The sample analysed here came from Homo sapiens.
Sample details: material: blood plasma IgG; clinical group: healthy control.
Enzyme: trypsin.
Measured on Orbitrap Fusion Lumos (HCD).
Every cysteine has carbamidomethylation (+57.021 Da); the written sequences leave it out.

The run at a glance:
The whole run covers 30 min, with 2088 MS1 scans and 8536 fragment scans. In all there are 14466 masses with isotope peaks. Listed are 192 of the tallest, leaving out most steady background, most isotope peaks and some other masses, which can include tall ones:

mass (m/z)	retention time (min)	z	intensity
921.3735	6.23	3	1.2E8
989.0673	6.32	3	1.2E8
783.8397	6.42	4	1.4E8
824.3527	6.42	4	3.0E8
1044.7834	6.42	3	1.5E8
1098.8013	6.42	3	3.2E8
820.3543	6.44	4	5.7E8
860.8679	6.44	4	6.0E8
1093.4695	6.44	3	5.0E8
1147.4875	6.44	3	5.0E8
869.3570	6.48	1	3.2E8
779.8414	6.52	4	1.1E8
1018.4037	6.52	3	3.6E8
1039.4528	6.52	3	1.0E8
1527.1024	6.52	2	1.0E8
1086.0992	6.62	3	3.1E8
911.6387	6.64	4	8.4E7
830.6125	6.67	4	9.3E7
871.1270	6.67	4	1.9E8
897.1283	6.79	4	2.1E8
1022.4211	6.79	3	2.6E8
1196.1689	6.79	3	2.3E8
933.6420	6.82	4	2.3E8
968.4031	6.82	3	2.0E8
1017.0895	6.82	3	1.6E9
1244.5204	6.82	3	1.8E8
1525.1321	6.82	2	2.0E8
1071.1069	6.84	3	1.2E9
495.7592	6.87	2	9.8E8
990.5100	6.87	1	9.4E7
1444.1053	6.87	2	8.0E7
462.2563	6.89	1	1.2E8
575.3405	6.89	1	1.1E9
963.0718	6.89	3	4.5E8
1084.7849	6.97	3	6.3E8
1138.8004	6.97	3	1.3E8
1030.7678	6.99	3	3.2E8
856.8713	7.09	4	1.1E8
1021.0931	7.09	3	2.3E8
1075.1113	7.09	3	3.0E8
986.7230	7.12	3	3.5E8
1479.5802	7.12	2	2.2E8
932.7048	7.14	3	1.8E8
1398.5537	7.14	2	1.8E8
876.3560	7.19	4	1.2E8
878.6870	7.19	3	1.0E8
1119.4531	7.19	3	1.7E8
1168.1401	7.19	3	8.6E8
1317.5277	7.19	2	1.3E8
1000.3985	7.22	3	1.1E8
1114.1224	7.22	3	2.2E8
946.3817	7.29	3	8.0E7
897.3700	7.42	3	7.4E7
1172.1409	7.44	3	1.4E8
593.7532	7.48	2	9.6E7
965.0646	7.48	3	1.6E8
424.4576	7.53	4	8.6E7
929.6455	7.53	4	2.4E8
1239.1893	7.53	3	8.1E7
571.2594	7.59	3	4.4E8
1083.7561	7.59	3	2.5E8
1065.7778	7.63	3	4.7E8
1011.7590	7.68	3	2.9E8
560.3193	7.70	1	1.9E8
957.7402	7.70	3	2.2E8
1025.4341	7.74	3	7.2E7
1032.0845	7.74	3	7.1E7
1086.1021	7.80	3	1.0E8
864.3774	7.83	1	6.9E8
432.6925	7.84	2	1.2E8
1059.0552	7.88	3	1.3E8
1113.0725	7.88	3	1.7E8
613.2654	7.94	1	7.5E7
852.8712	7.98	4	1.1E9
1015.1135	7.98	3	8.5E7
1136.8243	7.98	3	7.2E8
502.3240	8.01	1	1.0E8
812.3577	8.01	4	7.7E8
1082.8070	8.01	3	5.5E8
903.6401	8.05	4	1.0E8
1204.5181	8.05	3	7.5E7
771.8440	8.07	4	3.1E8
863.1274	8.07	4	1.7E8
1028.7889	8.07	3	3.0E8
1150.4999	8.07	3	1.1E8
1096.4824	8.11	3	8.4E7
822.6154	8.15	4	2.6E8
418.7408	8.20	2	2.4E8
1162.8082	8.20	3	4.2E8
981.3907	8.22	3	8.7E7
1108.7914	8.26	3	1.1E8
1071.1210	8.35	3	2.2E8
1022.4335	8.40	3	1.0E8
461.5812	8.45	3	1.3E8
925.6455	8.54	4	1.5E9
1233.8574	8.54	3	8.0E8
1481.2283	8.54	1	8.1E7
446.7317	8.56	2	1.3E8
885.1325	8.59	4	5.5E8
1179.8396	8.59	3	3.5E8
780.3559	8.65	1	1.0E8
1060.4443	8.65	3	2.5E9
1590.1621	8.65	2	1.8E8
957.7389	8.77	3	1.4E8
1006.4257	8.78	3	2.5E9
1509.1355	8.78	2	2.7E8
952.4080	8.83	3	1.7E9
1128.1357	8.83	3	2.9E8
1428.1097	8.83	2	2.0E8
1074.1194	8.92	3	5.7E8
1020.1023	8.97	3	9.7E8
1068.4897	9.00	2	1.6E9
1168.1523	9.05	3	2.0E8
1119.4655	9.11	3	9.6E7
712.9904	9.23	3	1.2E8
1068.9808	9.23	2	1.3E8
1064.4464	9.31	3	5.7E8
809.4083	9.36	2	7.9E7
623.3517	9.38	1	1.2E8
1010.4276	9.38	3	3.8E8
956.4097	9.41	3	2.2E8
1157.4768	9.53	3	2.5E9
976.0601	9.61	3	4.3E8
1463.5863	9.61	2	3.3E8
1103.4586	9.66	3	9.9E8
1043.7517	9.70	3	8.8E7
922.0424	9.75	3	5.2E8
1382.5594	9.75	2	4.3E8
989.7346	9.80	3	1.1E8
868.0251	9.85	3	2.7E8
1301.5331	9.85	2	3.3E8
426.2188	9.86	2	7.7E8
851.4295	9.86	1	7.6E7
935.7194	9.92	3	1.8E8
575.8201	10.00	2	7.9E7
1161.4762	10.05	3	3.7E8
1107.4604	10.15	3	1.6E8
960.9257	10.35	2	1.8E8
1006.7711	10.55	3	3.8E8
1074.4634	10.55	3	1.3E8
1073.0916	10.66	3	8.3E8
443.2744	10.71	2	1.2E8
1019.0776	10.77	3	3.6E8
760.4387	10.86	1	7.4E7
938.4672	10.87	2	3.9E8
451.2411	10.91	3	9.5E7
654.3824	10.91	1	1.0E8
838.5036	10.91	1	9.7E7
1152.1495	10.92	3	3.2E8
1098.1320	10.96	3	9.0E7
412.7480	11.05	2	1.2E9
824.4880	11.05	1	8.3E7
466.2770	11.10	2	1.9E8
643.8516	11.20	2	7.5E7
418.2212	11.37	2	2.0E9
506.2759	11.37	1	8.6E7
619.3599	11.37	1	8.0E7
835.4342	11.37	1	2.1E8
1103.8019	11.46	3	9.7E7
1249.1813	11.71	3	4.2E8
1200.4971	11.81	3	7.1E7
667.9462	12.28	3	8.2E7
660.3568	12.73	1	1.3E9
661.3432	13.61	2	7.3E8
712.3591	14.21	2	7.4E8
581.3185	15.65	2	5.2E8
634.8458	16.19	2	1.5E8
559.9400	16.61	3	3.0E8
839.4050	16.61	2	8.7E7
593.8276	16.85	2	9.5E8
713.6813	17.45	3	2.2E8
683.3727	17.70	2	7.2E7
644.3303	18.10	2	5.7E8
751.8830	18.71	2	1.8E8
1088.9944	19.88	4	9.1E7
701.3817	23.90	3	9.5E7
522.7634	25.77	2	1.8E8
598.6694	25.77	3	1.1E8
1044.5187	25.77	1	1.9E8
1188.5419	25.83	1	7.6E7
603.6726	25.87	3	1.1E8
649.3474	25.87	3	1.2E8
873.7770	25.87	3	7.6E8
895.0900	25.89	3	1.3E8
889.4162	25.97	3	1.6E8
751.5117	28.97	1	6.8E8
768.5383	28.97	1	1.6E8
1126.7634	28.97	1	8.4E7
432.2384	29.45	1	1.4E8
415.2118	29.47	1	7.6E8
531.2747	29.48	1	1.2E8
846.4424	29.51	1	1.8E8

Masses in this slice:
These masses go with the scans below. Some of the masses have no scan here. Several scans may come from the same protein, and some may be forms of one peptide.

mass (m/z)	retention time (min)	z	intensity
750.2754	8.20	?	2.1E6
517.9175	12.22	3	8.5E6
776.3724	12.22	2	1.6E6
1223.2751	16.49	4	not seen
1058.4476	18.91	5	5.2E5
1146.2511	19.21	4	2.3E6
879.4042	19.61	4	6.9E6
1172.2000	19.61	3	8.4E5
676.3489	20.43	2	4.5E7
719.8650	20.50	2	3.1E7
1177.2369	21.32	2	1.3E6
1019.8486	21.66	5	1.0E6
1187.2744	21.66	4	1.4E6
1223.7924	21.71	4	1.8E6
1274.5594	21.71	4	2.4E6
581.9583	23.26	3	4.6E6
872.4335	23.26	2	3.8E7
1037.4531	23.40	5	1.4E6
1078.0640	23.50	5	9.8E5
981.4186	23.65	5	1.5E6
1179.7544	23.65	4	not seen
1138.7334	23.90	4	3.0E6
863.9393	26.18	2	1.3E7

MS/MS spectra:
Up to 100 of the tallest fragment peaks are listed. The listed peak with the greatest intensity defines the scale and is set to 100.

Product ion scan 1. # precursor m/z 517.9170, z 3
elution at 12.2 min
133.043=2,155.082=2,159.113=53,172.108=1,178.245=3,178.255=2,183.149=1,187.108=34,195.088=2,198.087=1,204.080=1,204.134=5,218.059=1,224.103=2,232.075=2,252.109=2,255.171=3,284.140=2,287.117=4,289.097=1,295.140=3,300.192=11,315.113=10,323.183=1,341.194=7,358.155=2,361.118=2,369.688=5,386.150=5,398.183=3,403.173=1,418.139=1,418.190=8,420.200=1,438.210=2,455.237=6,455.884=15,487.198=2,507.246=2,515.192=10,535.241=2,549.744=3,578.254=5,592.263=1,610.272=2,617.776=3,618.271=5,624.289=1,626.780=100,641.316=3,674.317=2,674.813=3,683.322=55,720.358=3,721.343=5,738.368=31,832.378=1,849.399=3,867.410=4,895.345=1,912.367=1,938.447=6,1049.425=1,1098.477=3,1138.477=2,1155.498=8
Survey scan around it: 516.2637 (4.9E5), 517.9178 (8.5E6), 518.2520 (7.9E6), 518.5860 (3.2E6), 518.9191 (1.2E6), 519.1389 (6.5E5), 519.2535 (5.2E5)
Fragment ions:
133.04 → C(cam) immonium
155.08 → int PG
159.11 → a_2
187.11 → b_2
195.09 → int HG
204.08 → int CA-CO
204.13 → y_2
218.06 → int GC
232.08 → int CA
252.11 → int NH
284.14 → int PW
289.10 → int GCA
300.19 → b_3
315.11 → int PGC
323.18 → y_3-H2O
341.19 → y_3
361.12 → int CAE
369.69 → y_6 2+
386.15 → int PGCA
398.18 → int PWN
418.14 → int GCAE
418.19 → y_11 3+
438.21 → y_4-NH3
455.24 → y_4
455.88 → y_12 3+
515.19 → int PGCAE
535.24 → int PWNH
549.74 → y_9 2+
578.25 → y_10 2+
592.26 → int PWNHG
617.78 → y_11-H2O 2+
618.27 → y_11-NH3 2+
624.29 → y_5-NH3
626.78 → y_11 2+
641.32 → y_5
674.32 → y_12-H2O 2+
674.81 → b_12 2+
683.32 → y_12 2+
721.34 → y_6-NH3
738.37 → y_6
849.40 → y_7-H2O
867.41 → y_7
938.45 → y_8
1098.48 → y_9
1138.48 → y_10-NH3
1155.50 → y_10
Best candidate: SVLPGCAEPWNHGK
Confidence: high
Other possibilities: none
Source protein: Immunoglobulin heavy constant alpha 1 (IGHA1, P01876)

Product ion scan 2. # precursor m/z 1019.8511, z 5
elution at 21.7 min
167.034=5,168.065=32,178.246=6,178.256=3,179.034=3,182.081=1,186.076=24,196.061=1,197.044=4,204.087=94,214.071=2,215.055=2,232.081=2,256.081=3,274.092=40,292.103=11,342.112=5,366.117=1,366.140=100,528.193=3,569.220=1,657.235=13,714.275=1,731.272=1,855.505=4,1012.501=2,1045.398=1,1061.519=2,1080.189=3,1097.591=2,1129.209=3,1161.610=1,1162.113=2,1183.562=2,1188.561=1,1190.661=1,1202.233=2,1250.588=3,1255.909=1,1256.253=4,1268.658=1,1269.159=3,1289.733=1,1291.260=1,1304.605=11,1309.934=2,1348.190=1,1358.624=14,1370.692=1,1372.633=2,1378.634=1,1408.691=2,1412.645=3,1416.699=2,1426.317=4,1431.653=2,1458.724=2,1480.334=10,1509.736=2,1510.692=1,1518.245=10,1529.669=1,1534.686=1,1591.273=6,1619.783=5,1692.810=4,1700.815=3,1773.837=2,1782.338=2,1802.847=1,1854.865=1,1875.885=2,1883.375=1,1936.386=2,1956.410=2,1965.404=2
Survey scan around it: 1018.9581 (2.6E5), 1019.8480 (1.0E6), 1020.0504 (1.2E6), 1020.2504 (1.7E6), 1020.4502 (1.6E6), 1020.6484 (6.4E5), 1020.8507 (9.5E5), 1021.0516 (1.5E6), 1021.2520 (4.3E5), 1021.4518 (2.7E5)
Fragment ions:
168.07 → oxonium HexNAc-2H2O
182.08 → y_1
186.08 → oxonium HexNAc-H2O
204.09 → oxonium HexNAc
274.09 → oxonium NeuAc-H2O
292.10 → oxonium NeuAc
342.11 → y_2
366.14 → oxonium HexHexNAc
528.19 → oxonium Hex2HexNAc
657.24 → oxonium HexHexNAcNeuAc
714.28 → y_6
855.51 → b_8
1012.50 → Y1 3+
1045.40 → y_9
1080.19 → Y2 3+
1190.66 → b_11
1289.73 → b_12
1416.70 → Y0 2+
1518.25 → Y1 2+
1591.27 → Y1+Fuc 2+
1619.78 → Y2 2+
1692.81 → Y2+Fuc 2+
1700.82 → Y3 2+
Best candidate: TIDRLAGKPTHVN[Glycan:HexNAc5Hex5Fuc1NeuAc1]VSVVMAEVDGTCY
Confidence: fairly high
Other possibilities: none
Source protein: Isoform 1 of Immunoglobulin heavy constant alpha 1 (IGHA1, P01876-1)

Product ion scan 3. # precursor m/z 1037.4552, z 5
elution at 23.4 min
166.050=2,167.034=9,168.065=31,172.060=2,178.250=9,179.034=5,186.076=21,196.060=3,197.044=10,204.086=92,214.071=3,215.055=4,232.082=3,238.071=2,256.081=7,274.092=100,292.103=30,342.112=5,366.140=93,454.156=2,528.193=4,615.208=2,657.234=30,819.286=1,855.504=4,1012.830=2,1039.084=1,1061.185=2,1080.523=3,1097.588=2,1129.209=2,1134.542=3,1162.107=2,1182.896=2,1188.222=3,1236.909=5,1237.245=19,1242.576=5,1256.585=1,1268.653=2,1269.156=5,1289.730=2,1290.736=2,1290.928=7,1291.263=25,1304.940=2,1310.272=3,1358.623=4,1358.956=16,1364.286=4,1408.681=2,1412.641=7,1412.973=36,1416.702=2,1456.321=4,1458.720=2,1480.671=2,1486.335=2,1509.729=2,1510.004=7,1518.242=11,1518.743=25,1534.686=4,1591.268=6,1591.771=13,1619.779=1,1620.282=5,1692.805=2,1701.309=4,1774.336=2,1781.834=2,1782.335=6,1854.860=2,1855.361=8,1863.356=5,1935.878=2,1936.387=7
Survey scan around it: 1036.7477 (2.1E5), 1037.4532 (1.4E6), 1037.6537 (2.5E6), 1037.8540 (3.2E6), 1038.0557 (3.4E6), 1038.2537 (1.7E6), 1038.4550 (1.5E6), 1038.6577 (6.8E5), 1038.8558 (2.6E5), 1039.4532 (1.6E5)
Fragment ions: none
Best candidate: no confident match

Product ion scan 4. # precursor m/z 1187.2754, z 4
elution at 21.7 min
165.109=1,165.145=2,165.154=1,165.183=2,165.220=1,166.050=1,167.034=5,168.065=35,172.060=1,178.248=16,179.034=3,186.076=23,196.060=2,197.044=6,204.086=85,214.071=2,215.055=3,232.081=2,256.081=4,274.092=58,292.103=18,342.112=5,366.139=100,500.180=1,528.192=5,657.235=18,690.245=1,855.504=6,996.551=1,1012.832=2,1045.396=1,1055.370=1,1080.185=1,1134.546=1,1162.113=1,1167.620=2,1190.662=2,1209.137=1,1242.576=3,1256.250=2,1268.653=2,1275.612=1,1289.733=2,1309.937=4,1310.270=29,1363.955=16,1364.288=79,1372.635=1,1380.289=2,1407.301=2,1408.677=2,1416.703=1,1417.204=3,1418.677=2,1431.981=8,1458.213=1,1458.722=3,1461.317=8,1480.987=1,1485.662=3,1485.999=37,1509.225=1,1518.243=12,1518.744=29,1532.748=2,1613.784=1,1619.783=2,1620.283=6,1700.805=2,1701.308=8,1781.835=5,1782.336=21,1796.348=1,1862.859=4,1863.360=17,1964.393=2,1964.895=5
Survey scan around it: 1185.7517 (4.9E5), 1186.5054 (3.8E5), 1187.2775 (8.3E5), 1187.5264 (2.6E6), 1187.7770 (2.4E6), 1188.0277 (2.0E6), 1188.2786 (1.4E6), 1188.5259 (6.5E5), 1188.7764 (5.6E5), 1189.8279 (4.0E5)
Fragment ions:
168.07 → oxonium HexNAc-2H2O
186.08 → oxonium HexNAc-H2O
204.09 → oxonium HexNAc
274.09 → oxonium NeuAc-H2O
292.10 → oxonium NeuAc
342.11 → y_2
366.14 → oxonium HexHexNAc
500.18 → y_4
528.19 → oxonium Hex2HexNAc
657.24 → oxonium HexHexNAcNeuAc
855.50 → b_8
1045.40 → y_9
1080.19 → Y2 3+
1190.66 → b_11
1289.73 → b_12
1416.70 → Y0 2+
1417.20 → Y0 2+ M+1
1518.24 → Y1 2+
1518.74 → Y1 2+ M+1
1619.78 → Y2 2+
1620.28 → Y2 2+ M+1
1700.81 → Y3 2+
1701.31 → Y3 2+ M+1
1781.84 → Y4 2+
1782.34 → Y4 2+ M+1
Best candidate: TIDRLAGKPTHVN[Glycan:HexNAc4Hex5NeuAc1]VSVVMAEVDGTCY
Confidence: fairly high
Other possibilities: none
Source protein: Isoform 1 of Immunoglobulin heavy constant alpha 1 (IGHA1, P01876-1)

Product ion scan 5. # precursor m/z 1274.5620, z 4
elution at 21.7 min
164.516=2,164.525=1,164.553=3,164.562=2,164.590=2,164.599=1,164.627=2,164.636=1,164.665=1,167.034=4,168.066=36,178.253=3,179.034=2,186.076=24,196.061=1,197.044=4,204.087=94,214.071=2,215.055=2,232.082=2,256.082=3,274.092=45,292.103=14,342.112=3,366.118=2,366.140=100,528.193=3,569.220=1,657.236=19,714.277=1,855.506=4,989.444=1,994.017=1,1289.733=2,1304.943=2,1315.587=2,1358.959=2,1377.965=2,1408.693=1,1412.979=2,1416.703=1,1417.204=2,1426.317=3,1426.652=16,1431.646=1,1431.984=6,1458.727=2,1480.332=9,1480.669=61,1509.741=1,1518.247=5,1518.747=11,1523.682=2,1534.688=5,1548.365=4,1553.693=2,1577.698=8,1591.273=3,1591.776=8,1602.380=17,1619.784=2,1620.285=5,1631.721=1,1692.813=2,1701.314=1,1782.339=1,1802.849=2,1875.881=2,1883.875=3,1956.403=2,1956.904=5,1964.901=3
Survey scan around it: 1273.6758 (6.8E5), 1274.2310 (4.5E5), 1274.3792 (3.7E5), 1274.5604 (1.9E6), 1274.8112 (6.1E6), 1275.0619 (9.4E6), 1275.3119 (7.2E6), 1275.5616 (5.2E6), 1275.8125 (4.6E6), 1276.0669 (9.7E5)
Fragment ions: none
Best candidate: unassigned

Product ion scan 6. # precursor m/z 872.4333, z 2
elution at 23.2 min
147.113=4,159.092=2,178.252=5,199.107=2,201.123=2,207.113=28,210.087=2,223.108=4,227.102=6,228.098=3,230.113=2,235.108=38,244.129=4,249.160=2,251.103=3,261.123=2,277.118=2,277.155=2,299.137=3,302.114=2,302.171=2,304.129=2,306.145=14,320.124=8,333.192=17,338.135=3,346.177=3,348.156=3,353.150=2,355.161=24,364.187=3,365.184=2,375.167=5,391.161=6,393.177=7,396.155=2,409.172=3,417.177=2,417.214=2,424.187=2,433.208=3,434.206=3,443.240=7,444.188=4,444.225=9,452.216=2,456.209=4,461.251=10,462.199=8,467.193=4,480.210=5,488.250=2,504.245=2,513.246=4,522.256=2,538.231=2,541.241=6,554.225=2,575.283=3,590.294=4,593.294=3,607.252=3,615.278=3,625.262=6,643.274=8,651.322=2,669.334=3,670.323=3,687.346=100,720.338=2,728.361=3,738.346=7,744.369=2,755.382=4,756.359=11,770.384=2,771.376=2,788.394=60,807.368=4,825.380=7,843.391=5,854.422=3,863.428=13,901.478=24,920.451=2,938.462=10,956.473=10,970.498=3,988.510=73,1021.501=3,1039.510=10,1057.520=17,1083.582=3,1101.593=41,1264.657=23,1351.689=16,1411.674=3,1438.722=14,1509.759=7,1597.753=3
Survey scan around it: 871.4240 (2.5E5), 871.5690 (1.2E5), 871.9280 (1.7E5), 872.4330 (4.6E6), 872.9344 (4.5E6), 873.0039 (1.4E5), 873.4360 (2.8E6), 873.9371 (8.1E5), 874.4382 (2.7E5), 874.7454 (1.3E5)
Fragment ions:
147.11 → y_1
159.09 → W immonium
199.11 → int TP
201.12 → int LS
207.11 → a_2
223.11 → int SY-CO
227.10 → int PE
230.11 → int AAS
235.11 → b_2
249.16 → int YL-CO
251.10 → int SY
277.16 → int YL
302.17 → int SLT
306.15 → b_3
320.12 → int SSY-H2O
333.19 → y_2
338.14 → int SSY
346.18 → int SYL-H2O
355.16 → int PEQ
364.19 → int SYL
365.18 → a_4
375.17 → b_4-H2O
393.18 → b_4
409.17 → int ASSY
443.24 → y_3-H2O
444.19 → int EQW
444.23 → y_3-NH3
452.22 → a_5
456.21 → int TPEQ
461.25 → y_3
462.20 → b_5-H2O
480.21 → b_5
541.24 → int PEQW
590.29 → y_4
615.28 → a_6
625.26 → b_6-H2O
643.27 → b_6
669.33 → y_5-H2O
670.32 → y_5-NH3
687.35 → y_5
728.36 → a_7
738.35 → b_7-H2O
755.38 → y_13 2+
756.36 → b_7
770.38 → y_6-H2O
788.39 → y_6
825.38 → b_8-H2O
843.39 → b_8
863.43 → parent-H2O 2+
901.48 → y_7
938.46 → b_9-H2O
956.47 → b_9
970.50 → y_8-H2O
988.51 → y_8
1039.51 → b_10-H2O
1057.52 → b_10
1083.58 → y_9-H2O
1101.59 → y_9
1264.66 → y_10
1351.69 → y_11
1411.67 → b_13
1438.72 → y_12
1509.76 → y_13
1597.75 → b_14
Best candidate: YAASSYLSLTPEQWK
Confidence: high
Other possibilities: none
Source protein: Immunoglobulin lambda-1 light chain (P0DOX8) (or a close relative)

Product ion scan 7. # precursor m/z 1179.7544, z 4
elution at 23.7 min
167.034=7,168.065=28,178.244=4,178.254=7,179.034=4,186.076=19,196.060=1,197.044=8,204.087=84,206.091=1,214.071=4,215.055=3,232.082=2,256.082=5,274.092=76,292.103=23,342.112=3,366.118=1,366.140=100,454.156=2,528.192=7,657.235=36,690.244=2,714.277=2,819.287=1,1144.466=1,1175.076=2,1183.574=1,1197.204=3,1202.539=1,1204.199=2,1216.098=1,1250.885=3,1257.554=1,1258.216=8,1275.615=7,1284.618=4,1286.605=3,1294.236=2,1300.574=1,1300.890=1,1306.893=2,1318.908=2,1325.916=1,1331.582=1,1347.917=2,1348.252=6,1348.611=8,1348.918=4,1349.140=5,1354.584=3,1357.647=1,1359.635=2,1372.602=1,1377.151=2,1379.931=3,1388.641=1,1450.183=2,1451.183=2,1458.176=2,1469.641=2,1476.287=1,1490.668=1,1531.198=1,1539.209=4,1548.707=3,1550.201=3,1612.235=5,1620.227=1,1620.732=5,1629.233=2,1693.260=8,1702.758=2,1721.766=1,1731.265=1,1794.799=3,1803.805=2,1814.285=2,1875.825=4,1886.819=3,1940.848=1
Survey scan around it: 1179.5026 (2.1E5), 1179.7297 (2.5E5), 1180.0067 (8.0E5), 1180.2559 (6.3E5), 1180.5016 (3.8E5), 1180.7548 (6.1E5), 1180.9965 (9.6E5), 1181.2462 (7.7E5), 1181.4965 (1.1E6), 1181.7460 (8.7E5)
Fragment ions: none
Best candidate: unassigned

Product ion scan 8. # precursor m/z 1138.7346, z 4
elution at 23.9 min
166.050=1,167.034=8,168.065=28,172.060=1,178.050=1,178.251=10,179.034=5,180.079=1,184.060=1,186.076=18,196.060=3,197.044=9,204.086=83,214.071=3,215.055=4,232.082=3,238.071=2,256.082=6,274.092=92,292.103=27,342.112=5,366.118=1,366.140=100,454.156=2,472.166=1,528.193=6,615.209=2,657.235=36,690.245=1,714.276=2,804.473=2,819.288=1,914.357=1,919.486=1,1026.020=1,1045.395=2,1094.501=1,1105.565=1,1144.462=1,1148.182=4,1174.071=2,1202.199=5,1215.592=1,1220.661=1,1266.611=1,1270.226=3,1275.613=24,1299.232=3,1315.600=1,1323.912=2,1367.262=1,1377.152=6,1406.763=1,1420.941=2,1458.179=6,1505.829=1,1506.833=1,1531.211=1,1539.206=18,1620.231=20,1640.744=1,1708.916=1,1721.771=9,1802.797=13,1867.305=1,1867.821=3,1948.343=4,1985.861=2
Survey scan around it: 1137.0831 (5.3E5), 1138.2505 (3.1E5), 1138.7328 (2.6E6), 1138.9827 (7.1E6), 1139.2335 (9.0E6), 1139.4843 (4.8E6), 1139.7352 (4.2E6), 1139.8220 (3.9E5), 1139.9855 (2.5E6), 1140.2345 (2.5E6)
Fragment ions:
168.07 → oxonium HexNAc-2H2O
186.08 → oxonium HexNAc-H2O
204.09 → oxonium HexNAc
274.09 → oxonium NeuAc-H2O
292.10 → oxonium NeuAc
342.11 → y_2
366.14 → oxonium HexHexNAc
528.19 → oxonium Hex2HexNAc
615.21 → y_5
657.24 → oxonium HexHexNAcNeuAc
714.28 → y_6
804.47 → b_8
914.36 → y_8
1045.40 → y_9
1144.46 → y_10
1174.07 → Y0 2+
1275.61 → Y1 2+
1377.15 → Y2 2+
1458.18 → Y3 2+
1539.21 → Y4 2+
1620.23 → Y5 2+
Best candidate: LAGKPTHVN[Glycan:HexNAc4Hex5NeuAc2]VSVVMAEVDGTCY
Confidence: fairly high
Other possibilities: none
Source protein: Isoform 1 of Immunoglobulin heavy constant alpha 1 (IGHA1, P01876-1)

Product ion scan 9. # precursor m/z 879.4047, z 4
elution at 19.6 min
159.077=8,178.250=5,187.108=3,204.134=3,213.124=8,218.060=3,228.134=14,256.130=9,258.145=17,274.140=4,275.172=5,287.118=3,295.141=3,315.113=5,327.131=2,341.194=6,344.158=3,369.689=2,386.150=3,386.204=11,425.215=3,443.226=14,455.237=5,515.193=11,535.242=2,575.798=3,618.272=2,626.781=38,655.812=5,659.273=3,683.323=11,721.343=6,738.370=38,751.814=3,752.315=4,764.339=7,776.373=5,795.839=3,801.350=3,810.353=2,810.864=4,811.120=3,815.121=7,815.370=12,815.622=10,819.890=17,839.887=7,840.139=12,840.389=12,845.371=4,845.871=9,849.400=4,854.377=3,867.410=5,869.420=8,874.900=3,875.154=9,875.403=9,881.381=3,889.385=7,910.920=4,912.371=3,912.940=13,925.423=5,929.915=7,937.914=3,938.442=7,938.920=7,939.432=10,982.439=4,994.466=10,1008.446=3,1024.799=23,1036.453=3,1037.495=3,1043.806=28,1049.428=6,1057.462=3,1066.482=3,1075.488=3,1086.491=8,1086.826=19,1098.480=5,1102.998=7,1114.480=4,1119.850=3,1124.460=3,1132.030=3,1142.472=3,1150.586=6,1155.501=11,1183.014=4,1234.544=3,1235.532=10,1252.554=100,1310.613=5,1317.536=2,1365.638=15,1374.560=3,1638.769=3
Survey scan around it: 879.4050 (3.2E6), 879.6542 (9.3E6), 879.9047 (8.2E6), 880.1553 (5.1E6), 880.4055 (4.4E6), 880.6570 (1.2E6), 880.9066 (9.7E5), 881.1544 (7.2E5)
Against scan 1, this peptide measures about 1962.86 Da heavier. The peaks in common include that scan's y_6, y_6 2+, y_7, y_8, y_9, y_10, y_11 2+ and y_12 2+.
Fragment ions:
159.08 → b_2
187.11 → y_2-NH3
204.13 → y_2
218.06 → int CG
228.13 → int VQ
256.13 → int SVS-H2O
258.15 → b_3
274.14 → int SVS
315.11 → int PGC
341.19 → y_3
369.69 → y_6 2+
386.15 → int PGCA
386.20 → b_4
425.22 → b_5-H2O
443.23 → b_5
455.24 → y_4
515.19 → int PGCAE
535.24 → int PWNH
575.80 → b_11 2+
618.27 → y_11-NH3 2+
626.78 → y_11 2+
655.81 → b_12 2+
683.32 → y_12 2+
721.34 → y_6-NH3
738.37 → y_6
764.34 → b_14 2+
776.37 → y_14 2+
815.12 → y_29 4+
815.37 → y_29 4+ M+1
815.62 → y_29 4+ M+2
819.89 → y_15 2+
839.89 → y_30 4+
840.14 → y_30 4+ M+1
840.39 → y_30 4+ M+2
845.87 → b_15 2+
849.40 → y_7-H2O
867.41 → y_7
869.42 → y_16 2+
874.90 → parent-H2O 4+
875.15 → parent-NH3 4+
875.40 → parent-NH3 4+ M+1
889.39 → b_16 2+
912.94 → y_17 2+
929.92 → b_17-H2O 2+
938.44 → y_8
938.92 → b_17 2+
982.44 → b_18 2+
994.47 → y_18 2+
1024.80 → y_27 3+
1037.50 → b_10
1043.81 → y_28 3+
1066.48 → b_20-H2O 2+
1075.49 → b_20 2+
1086.49 → y_29 3+
1086.83 → y_29 3+ M+1
1098.48 → y_9
1103.00 → y_20 2+
1132.03 → b_21 2+
1150.59 → b_11
1155.50 → y_10
1183.01 → y_21 2+
1234.54 → y_11-H2O
1235.53 → y_11-NH3
1252.55 → y_11
1310.61 → b_12
1365.64 → y_12
1638.77 → y_15
Best candidate: SAVQGPPERDLCGCYSVSSVLPGCAEPWNHGK
Confidence: high
Other possibilities: none
Source protein: Immunoglobulin heavy constant alpha 1 (IGHA1, P01876)

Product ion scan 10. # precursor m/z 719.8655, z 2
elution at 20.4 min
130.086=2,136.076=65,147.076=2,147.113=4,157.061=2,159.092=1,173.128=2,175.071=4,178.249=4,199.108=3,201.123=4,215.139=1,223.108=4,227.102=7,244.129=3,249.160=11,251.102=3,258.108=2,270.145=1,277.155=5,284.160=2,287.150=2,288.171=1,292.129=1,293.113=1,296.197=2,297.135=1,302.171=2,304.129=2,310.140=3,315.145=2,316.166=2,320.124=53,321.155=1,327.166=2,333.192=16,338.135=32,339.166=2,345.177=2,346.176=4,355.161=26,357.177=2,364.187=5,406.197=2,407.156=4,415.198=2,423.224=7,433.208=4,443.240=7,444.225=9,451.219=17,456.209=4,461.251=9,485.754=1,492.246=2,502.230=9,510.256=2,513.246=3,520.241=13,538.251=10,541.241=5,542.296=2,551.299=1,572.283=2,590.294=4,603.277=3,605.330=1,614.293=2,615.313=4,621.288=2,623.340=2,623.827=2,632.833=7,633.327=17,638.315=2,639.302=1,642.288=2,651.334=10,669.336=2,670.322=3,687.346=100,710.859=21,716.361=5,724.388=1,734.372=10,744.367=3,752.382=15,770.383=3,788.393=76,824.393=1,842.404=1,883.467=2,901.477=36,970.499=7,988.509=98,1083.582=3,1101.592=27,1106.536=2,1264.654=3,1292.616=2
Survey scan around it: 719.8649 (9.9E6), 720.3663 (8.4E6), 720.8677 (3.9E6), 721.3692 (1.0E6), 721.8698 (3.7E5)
Against scan 6, the neutral mass is about 305.14 Da lighter. The peaks in common include that scan's y_3, y_4, y_5, y_6, y_7, y_8, y_9 and y_10. Shifted by that mass: that scan's b_5 to 175.07 (b_2 here), b_6 to 338.14 (b_3 here), b_7 to 451.22 (b_4 here), b_8 to 538.25 (b_5 here), b_9 to 651.33 (b_6 here).
Fragment ions:
130.09 → y_1-NH3
136.08 → Y immonium
147.08 → a_2
147.11 → y_1
157.06 → b_2-H2O
159.09 → W immonium
173.13 → int LS-CO
175.07 → b_2
199.11 → int TP
201.12 → int LS
215.14 → int LT
223.11 → int SY-CO
227.10 → int PE
249.16 → int YL-CO
251.10 → int SY
258.11 → int EQ
277.16 → int YL
284.16 → int SLT-H2O
287.15 → int QW-CO
302.17 → int SLT
310.14 → a_3
315.15 → int QW
316.17 → y_2-NH3
320.12 → b_3-H2O
333.19 → y_2
338.14 → b_3
346.18 → int SYL-H2O
355.16 → int PEQ
364.19 → int SYL
423.22 → a_4
433.21 → b_4-H2O
443.24 → y_3-H2O
444.23 → y_3-NH3
451.22 → b_4
456.21 → int TPEQ
461.25 → y_3
485.75 → y_8-H2O 2+
510.26 → a_5
520.24 → b_5-H2O
538.25 → b_5
541.24 → int PEQW
542.30 → y_9-H2O 2+
551.30 → y_9 2+
572.28 → y_4-H2O
590.29 → y_4
623.34 → a_6
623.83 → y_10-H2O 2+
632.83 → y_10 2+
633.33 → b_6-H2O
651.33 → b_6
669.34 → y_5-H2O
670.32 → y_5-NH3
687.35 → y_5
710.86 → parent-H2O 2+
724.39 → a_7
734.37 → b_7-H2O
752.38 → b_7
770.38 → y_6-H2O
788.39 → y_6
883.47 → y_7-H2O
901.48 → y_7
970.50 → y_8-H2O
988.51 → y_8
1083.58 → y_9-H2O
1101.59 → y_9
1106.54 → b_10
1264.65 → y_10
1292.62 → b_11
Best candidate: SSYLSLTPEQWK
Confidence: high
Other possibilities: none
Source protein: Immunoglobulin lambda-1 light chain (P0DOX8) (or a close relative)

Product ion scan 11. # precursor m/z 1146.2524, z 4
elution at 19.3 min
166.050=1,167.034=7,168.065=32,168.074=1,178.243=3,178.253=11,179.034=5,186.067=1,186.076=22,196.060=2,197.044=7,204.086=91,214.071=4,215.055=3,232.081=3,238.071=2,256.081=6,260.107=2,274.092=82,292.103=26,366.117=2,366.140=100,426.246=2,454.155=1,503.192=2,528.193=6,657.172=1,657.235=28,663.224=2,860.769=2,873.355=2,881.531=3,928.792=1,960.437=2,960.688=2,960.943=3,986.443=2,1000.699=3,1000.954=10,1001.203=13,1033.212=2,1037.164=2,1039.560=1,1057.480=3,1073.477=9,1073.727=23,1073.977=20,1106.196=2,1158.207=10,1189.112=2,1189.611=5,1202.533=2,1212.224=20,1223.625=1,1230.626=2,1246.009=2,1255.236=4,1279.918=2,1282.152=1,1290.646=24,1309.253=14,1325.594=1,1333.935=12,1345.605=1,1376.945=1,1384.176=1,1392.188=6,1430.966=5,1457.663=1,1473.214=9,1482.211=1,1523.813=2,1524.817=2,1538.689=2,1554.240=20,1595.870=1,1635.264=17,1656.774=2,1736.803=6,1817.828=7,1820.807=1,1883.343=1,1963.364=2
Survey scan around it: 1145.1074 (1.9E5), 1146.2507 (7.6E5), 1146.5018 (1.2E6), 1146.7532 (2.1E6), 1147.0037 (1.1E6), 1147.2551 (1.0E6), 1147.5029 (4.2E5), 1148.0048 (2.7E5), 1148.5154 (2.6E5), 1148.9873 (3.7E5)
Fragment ions:
168.07 → oxonium HexNAc-2H2O
186.08 → oxonium HexNAc-H2O
204.09 → oxonium HexNAc
260.11 → b_2
274.09 → oxonium NeuAc-H2O
292.10 → oxonium NeuAc
366.14 → oxonium HexHexNAc
426.25 → y_4
503.19 → b_4
528.19 → oxonium Hex2HexNAc
657.24 → oxonium HexHexNAcNeuAc
663.22 → b_5
860.77 → Y1 3+
873.36 → b_7
881.53 → y_8
986.44 → b_8
1057.48 → b_9
1189.11 → Y0 2+
1189.61 → Y0 2+ M+1
1290.65 → Y1 2+
1392.19 → Y2 2+
1473.21 → Y3 2+
1554.24 → Y4 2+
1635.26 → Y5 2+
1736.80 → b_15-NH3
Best candidate: VCQDCPLLAPLN[Glycan:HexNAc4Hex5NeuAc2]DTRVVHAAK
Confidence: fairly high
Other possibilities: none
Source protein: Alpha-2-HS-glycoprotein (AHSG, P02765)

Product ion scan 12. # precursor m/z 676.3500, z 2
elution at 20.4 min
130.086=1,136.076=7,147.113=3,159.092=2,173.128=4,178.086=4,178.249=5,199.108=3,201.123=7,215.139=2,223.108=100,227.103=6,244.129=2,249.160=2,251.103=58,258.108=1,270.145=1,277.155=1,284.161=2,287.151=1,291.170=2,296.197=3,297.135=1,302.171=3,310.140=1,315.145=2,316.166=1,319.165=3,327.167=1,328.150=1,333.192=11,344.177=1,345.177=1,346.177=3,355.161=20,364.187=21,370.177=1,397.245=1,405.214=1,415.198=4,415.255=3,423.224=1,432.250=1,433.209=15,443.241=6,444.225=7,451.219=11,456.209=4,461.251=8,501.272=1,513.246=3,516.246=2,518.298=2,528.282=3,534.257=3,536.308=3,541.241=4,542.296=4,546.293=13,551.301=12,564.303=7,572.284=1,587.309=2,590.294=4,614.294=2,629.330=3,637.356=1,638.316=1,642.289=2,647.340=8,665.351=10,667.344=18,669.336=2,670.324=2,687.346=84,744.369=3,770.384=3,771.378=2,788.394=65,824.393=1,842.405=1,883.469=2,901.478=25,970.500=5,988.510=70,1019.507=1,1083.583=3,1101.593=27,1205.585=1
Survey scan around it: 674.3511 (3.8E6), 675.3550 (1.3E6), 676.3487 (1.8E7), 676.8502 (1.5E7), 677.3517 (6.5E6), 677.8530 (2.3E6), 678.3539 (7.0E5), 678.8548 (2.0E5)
Against scan 10, this peptide measures about 87.03 Da lighter. The peaks in common include scan 10's y_3, y_4, y_5, y_6, y_7, y_8, y_9 and y_9 2+. Moved by the same mass: that scan's b_3 to 251.10 (b_2 here), b_4 to 364.19 (b_3 here), b_5 to 451.22 (b_4 here), b_6 to 564.30 (b_5 here), b_7 to 665.35 (b_6 here).
Fragment ions:
130.09 → y_1-NH3
136.08 → Y immonium
147.11 → y_1
159.09 → W immonium
173.13 → int LS-CO
199.11 → int TP
201.12 → int LS
215.14 → int LT
223.11 → a_2
227.10 → int PE
249.16 → int YL-CO
251.10 → b_2
258.11 → int EQ
277.16 → int YL
284.16 → int SLT-H2O
287.15 → int QW-CO
302.17 → int SLT
310.14 → int TPE-H2O
315.15 → int QW
316.17 → y_2-NH3
328.15 → int TPE
333.19 → y_2
344.18 → y_5 2+
346.18 → b_3-H2O
355.16 → int PEQ
364.19 → b_3
415.26 → int LSLT
423.22 → a_4
433.21 → b_4-H2O
443.24 → y_3-H2O
444.23 → y_3-NH3
451.22 → b_4
456.21 → int TPEQ
461.25 → y_3
536.31 → a_5
541.24 → int PEQW
542.30 → y_9-H2O 2+
546.29 → b_5-H2O
551.30 → y_9 2+
564.30 → b_5
572.28 → y_4-H2O
590.29 → y_4
637.36 → a_6
647.34 → b_6-H2O
665.35 → b_6
667.34 → parent-H2O 2+
669.34 → y_5-H2O
670.32 → y_5-NH3
687.35 → y_5
770.38 → y_6-H2O
788.39 → y_6
883.47 → y_7-H2O
901.48 → y_7
970.50 → y_8-H2O
988.51 → y_8
1019.51 → b_9
1083.58 → y_9-H2O
1101.59 → y_9
1205.59 → b_10
Best candidate: SYLSLTPEQWK
Confidence: high
Other possibilities: none
Source protein: Immunoglobulin lambda-1 light chain (P0DOX8) (or a close relative)

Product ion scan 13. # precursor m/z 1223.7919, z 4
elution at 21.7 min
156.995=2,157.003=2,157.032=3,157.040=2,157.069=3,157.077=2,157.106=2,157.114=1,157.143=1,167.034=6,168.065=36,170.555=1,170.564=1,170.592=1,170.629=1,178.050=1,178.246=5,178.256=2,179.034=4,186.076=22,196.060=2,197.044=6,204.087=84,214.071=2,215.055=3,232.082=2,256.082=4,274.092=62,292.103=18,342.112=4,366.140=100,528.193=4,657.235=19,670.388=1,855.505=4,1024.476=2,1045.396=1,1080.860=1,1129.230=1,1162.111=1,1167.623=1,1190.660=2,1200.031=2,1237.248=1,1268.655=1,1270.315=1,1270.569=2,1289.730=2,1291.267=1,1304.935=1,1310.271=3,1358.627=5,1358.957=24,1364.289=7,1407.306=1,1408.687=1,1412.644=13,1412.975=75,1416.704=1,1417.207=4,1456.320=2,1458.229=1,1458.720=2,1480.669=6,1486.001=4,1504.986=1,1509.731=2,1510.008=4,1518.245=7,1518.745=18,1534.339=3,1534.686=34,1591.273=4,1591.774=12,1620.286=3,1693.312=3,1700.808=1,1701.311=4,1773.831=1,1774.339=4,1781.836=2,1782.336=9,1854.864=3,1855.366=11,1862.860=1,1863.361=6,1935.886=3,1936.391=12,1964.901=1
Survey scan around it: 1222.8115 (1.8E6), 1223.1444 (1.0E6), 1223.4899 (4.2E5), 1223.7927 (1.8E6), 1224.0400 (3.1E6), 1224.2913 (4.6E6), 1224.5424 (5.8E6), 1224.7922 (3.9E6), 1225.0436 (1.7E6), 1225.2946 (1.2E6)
Fragment ions:
168.07 → oxonium HexNAc-2H2O
186.08 → oxonium HexNAc-H2O
204.09 → oxonium HexNAc
274.09 → oxonium NeuAc-H2O
292.10 → oxonium NeuAc
342.11 → y_2
366.14 → oxonium HexHexNAc
528.19 → oxonium Hex2HexNAc
657.24 → oxonium HexHexNAcNeuAc
670.39 → b_6
855.51 → b_8
1045.40 → y_9
1190.66 → b_11
1289.73 → b_12
1416.70 → Y0 2+
1417.21 → Y0 2+ M+1
1518.25 → Y1 2+
1518.75 → Y1 2+ M+1
1591.27 → Y1+Fuc 2+
1591.77 → Y1+Fuc 2+ M+1
1700.81 → Y3 2+
1701.31 → Y3 2+ M+1
1781.84 → Y4 2+
1782.34 → Y4 2+ M+1
Best candidate: TIDRLAGKPTHVN[Glycan:HexNAc4Hex5Fuc1NeuAc1]VSVVMAEVDGTCY
Confidence: fairly high
Other possibilities: none
Source protein: Isoform 1 of Immunoglobulin heavy constant alpha 1 (IGHA1, P01876-1)

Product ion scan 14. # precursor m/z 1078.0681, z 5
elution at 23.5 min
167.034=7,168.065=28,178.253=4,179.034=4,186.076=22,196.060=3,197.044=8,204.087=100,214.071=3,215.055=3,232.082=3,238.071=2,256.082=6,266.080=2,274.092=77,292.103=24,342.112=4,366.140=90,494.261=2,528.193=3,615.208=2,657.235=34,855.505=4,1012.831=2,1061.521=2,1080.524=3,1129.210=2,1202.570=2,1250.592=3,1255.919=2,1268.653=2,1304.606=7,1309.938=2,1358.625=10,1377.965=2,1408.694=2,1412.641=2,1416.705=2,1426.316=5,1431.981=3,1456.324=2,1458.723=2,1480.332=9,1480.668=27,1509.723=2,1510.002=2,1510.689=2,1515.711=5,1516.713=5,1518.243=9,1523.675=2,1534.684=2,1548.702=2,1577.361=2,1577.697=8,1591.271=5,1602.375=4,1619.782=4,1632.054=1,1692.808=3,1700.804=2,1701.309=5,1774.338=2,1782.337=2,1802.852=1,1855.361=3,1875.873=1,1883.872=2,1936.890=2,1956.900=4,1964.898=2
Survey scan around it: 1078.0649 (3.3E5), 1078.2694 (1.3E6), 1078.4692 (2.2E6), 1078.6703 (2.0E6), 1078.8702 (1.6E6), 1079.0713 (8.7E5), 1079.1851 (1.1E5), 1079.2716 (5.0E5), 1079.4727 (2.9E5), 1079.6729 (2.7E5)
Fragment ions: none
Best candidate: unknown

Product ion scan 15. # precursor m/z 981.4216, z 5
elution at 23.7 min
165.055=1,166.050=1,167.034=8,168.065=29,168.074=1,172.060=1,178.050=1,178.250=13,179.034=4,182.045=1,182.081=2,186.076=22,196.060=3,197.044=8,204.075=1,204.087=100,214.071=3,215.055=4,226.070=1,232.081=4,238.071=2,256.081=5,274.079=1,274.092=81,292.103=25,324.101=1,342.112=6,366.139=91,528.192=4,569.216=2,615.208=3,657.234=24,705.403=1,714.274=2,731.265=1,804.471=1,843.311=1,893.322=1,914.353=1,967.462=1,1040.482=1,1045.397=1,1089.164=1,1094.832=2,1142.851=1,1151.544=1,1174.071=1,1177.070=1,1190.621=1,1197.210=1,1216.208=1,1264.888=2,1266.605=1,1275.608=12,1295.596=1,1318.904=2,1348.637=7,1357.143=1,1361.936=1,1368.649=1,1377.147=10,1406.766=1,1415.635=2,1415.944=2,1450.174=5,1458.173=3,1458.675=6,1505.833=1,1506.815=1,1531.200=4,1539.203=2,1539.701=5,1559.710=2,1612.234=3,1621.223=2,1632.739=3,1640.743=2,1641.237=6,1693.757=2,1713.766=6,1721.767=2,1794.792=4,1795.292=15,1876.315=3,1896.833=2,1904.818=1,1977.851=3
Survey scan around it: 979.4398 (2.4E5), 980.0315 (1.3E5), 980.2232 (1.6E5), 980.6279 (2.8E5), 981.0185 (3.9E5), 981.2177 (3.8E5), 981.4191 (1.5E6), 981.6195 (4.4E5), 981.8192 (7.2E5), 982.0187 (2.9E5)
Fragment ions:
168.07 → oxonium HexNAc-2H2O
182.08 → y_1
186.08 → oxonium HexNAc-H2O
204.09 → oxonium HexNAc
274.09 → oxonium NeuAc-H2O
292.10 → oxonium NeuAc
324.10 → y_2-H2O
342.11 → y_2
366.14 → oxonium HexHexNAc
528.19 → oxonium Hex2HexNAc
615.21 → y_5
657.23 → oxonium HexHexNAcNeuAc
705.40 → b_7
714.27 → y_6
804.47 → b_8
843.31 → y_7
914.35 → y_8
1045.40 → y_9
1174.07 → Y0 2+
1275.61 → Y1 2+
1348.64 → Y1+Fuc 2+
1377.15 → Y2 2+
1450.17 → Y2+Fuc 2+
1458.17 → Y3 2+
1458.68 → Y3 2+ M+1
1539.20 → Y4 2+
1539.70 → Y4 2+ M+1
Best candidate: LAGKPTHVN[Glycan:HexNAc5Hex5Fuc1NeuAc2]VSVVMAEVDGTCY at M+2
Confidence: fairly high
Other possibilities: none
Source protein: Isoform 1 of Immunoglobulin heavy constant alpha 1 (IGHA1, P01876-1)

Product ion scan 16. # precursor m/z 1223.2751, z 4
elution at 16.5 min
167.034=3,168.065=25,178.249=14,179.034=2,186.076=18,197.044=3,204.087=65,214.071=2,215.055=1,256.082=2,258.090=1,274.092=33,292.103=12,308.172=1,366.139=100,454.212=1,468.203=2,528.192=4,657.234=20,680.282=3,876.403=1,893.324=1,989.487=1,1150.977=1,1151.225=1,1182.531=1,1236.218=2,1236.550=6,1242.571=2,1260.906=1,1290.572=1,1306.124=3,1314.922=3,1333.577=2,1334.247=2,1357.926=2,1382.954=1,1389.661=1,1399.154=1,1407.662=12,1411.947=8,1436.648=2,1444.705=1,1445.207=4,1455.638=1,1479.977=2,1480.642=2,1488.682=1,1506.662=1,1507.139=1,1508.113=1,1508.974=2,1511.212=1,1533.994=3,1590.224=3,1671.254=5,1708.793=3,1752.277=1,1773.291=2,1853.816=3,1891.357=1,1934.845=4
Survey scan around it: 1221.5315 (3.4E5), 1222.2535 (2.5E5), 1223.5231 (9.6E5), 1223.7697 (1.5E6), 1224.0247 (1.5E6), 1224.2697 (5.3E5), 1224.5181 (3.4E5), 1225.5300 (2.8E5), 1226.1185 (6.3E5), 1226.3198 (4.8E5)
Fragment ions:
168.07 → oxonium HexNAc-2H2O
186.08 → oxonium HexNAc-H2O
204.09 → oxonium HexNAc
258.09 → int CP
274.09 → oxonium NeuAc-H2O
292.10 → oxonium NeuAc
308.17 → b_3
366.14 → oxonium HexHexNAc
468.20 → b_4
528.19 → oxonium Hex2HexNAc
657.23 → oxonium HexHexNAcNeuAc
680.28 → b_6
876.40 → b_8
989.49 → b_9
1306.12 → Y0 2+
1407.66 → Y1 2+
1506.66 → y_15-NH3
1590.22 → Y3 2+
1671.25 → Y4 2+
1752.28 → Y5 2+
Best candidate: LGHCPDPVLVNGEFSSSGPVN[Glycan:HexNAc5Hex6NeuAc1]VSDK
Confidence: fairly high
Other possibilities: none
Source protein: C4b-binding protein beta chain (C4BPB, P20851)

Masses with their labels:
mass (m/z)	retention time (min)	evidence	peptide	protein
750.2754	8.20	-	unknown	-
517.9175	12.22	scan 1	SVLPGCAEPWNHGK	IGHA1
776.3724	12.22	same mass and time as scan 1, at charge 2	SVLPGCAEPWNHGK	IGHA1
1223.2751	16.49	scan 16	LGHCPDPVLVNGEFSSSGPVN[Glycan:HexNAc5Hex6NeuAc1]VSDK	C4BPB
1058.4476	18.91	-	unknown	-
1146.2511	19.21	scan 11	VCQDCPLLAPLN[Glycan:HexNAc4Hex5NeuAc2]DTRVVHAAK	AHSG
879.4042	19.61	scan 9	SAVQGPPERDLCGCYSVSSVLPGCAEPWNHGK	IGHA1
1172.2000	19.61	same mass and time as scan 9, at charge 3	SAVQGPPERDLCGCYSVSSVLPGCAEPWNHGK	IGHA1
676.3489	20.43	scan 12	SYLSLTPEQWK	Immunoglobulin lambda-1 light chain (P0DOX8) (or a close relative)
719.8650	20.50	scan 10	SSYLSLTPEQWK	Immunoglobulin lambda-1 light chain (P0DOX8) (or a close relative)
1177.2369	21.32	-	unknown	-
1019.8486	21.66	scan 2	TIDRLAGKPTHVN[Glycan:HexNAc5Hex5Fuc1NeuAc1]VSVVMAEVDGTCY	IGHA1
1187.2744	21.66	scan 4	TIDRLAGKPTHVN[Glycan:HexNAc4Hex5NeuAc1]VSVVMAEVDGTCY	IGHA1
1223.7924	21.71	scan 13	TIDRLAGKPTHVN[Glycan:HexNAc4Hex5Fuc1NeuAc1]VSVVMAEVDGTCY	IGHA1
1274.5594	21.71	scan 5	unknown	-
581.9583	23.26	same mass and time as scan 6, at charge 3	YAASSYLSLTPEQWK	Immunoglobulin lambda-1 light chain (P0DOX8) (or a close relative)
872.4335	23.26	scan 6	YAASSYLSLTPEQWK	Immunoglobulin lambda-1 light chain (P0DOX8) (or a close relative)
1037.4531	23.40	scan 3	unknown	-
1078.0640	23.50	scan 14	unknown	-
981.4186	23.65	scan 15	LAGKPTHVN[Glycan:HexNAc5Hex5Fuc1NeuAc2]VSVVMAEVDGTCY at M+2	IGHA1
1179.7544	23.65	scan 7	unknown	-
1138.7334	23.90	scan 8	LAGKPTHVN[Glycan:HexNAc4Hex5NeuAc2]VSVVMAEVDGTCY	IGHA1
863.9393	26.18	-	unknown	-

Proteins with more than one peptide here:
- Scans 1 and 9: 2 peptides of Immunoglobulin heavy constant alpha 1 (IGHA1, P01876). These scans cover residues 169-200 of its 398 residues.
- Scans 2, 4, 8, 13 and 15: 2 peptides of Isoform 1 of Immunoglobulin heavy constant alpha 1 (IGHA1, P01876-1). These scans cover residues 328-353 of its 353 residues.
- Scans 6, 10 and 12: 3 peptides of Immunoglobulin lambda-1 light chain (P0DOX8). These scans cover residues 176-190 of its 216 residues. Each could also come from a close relative.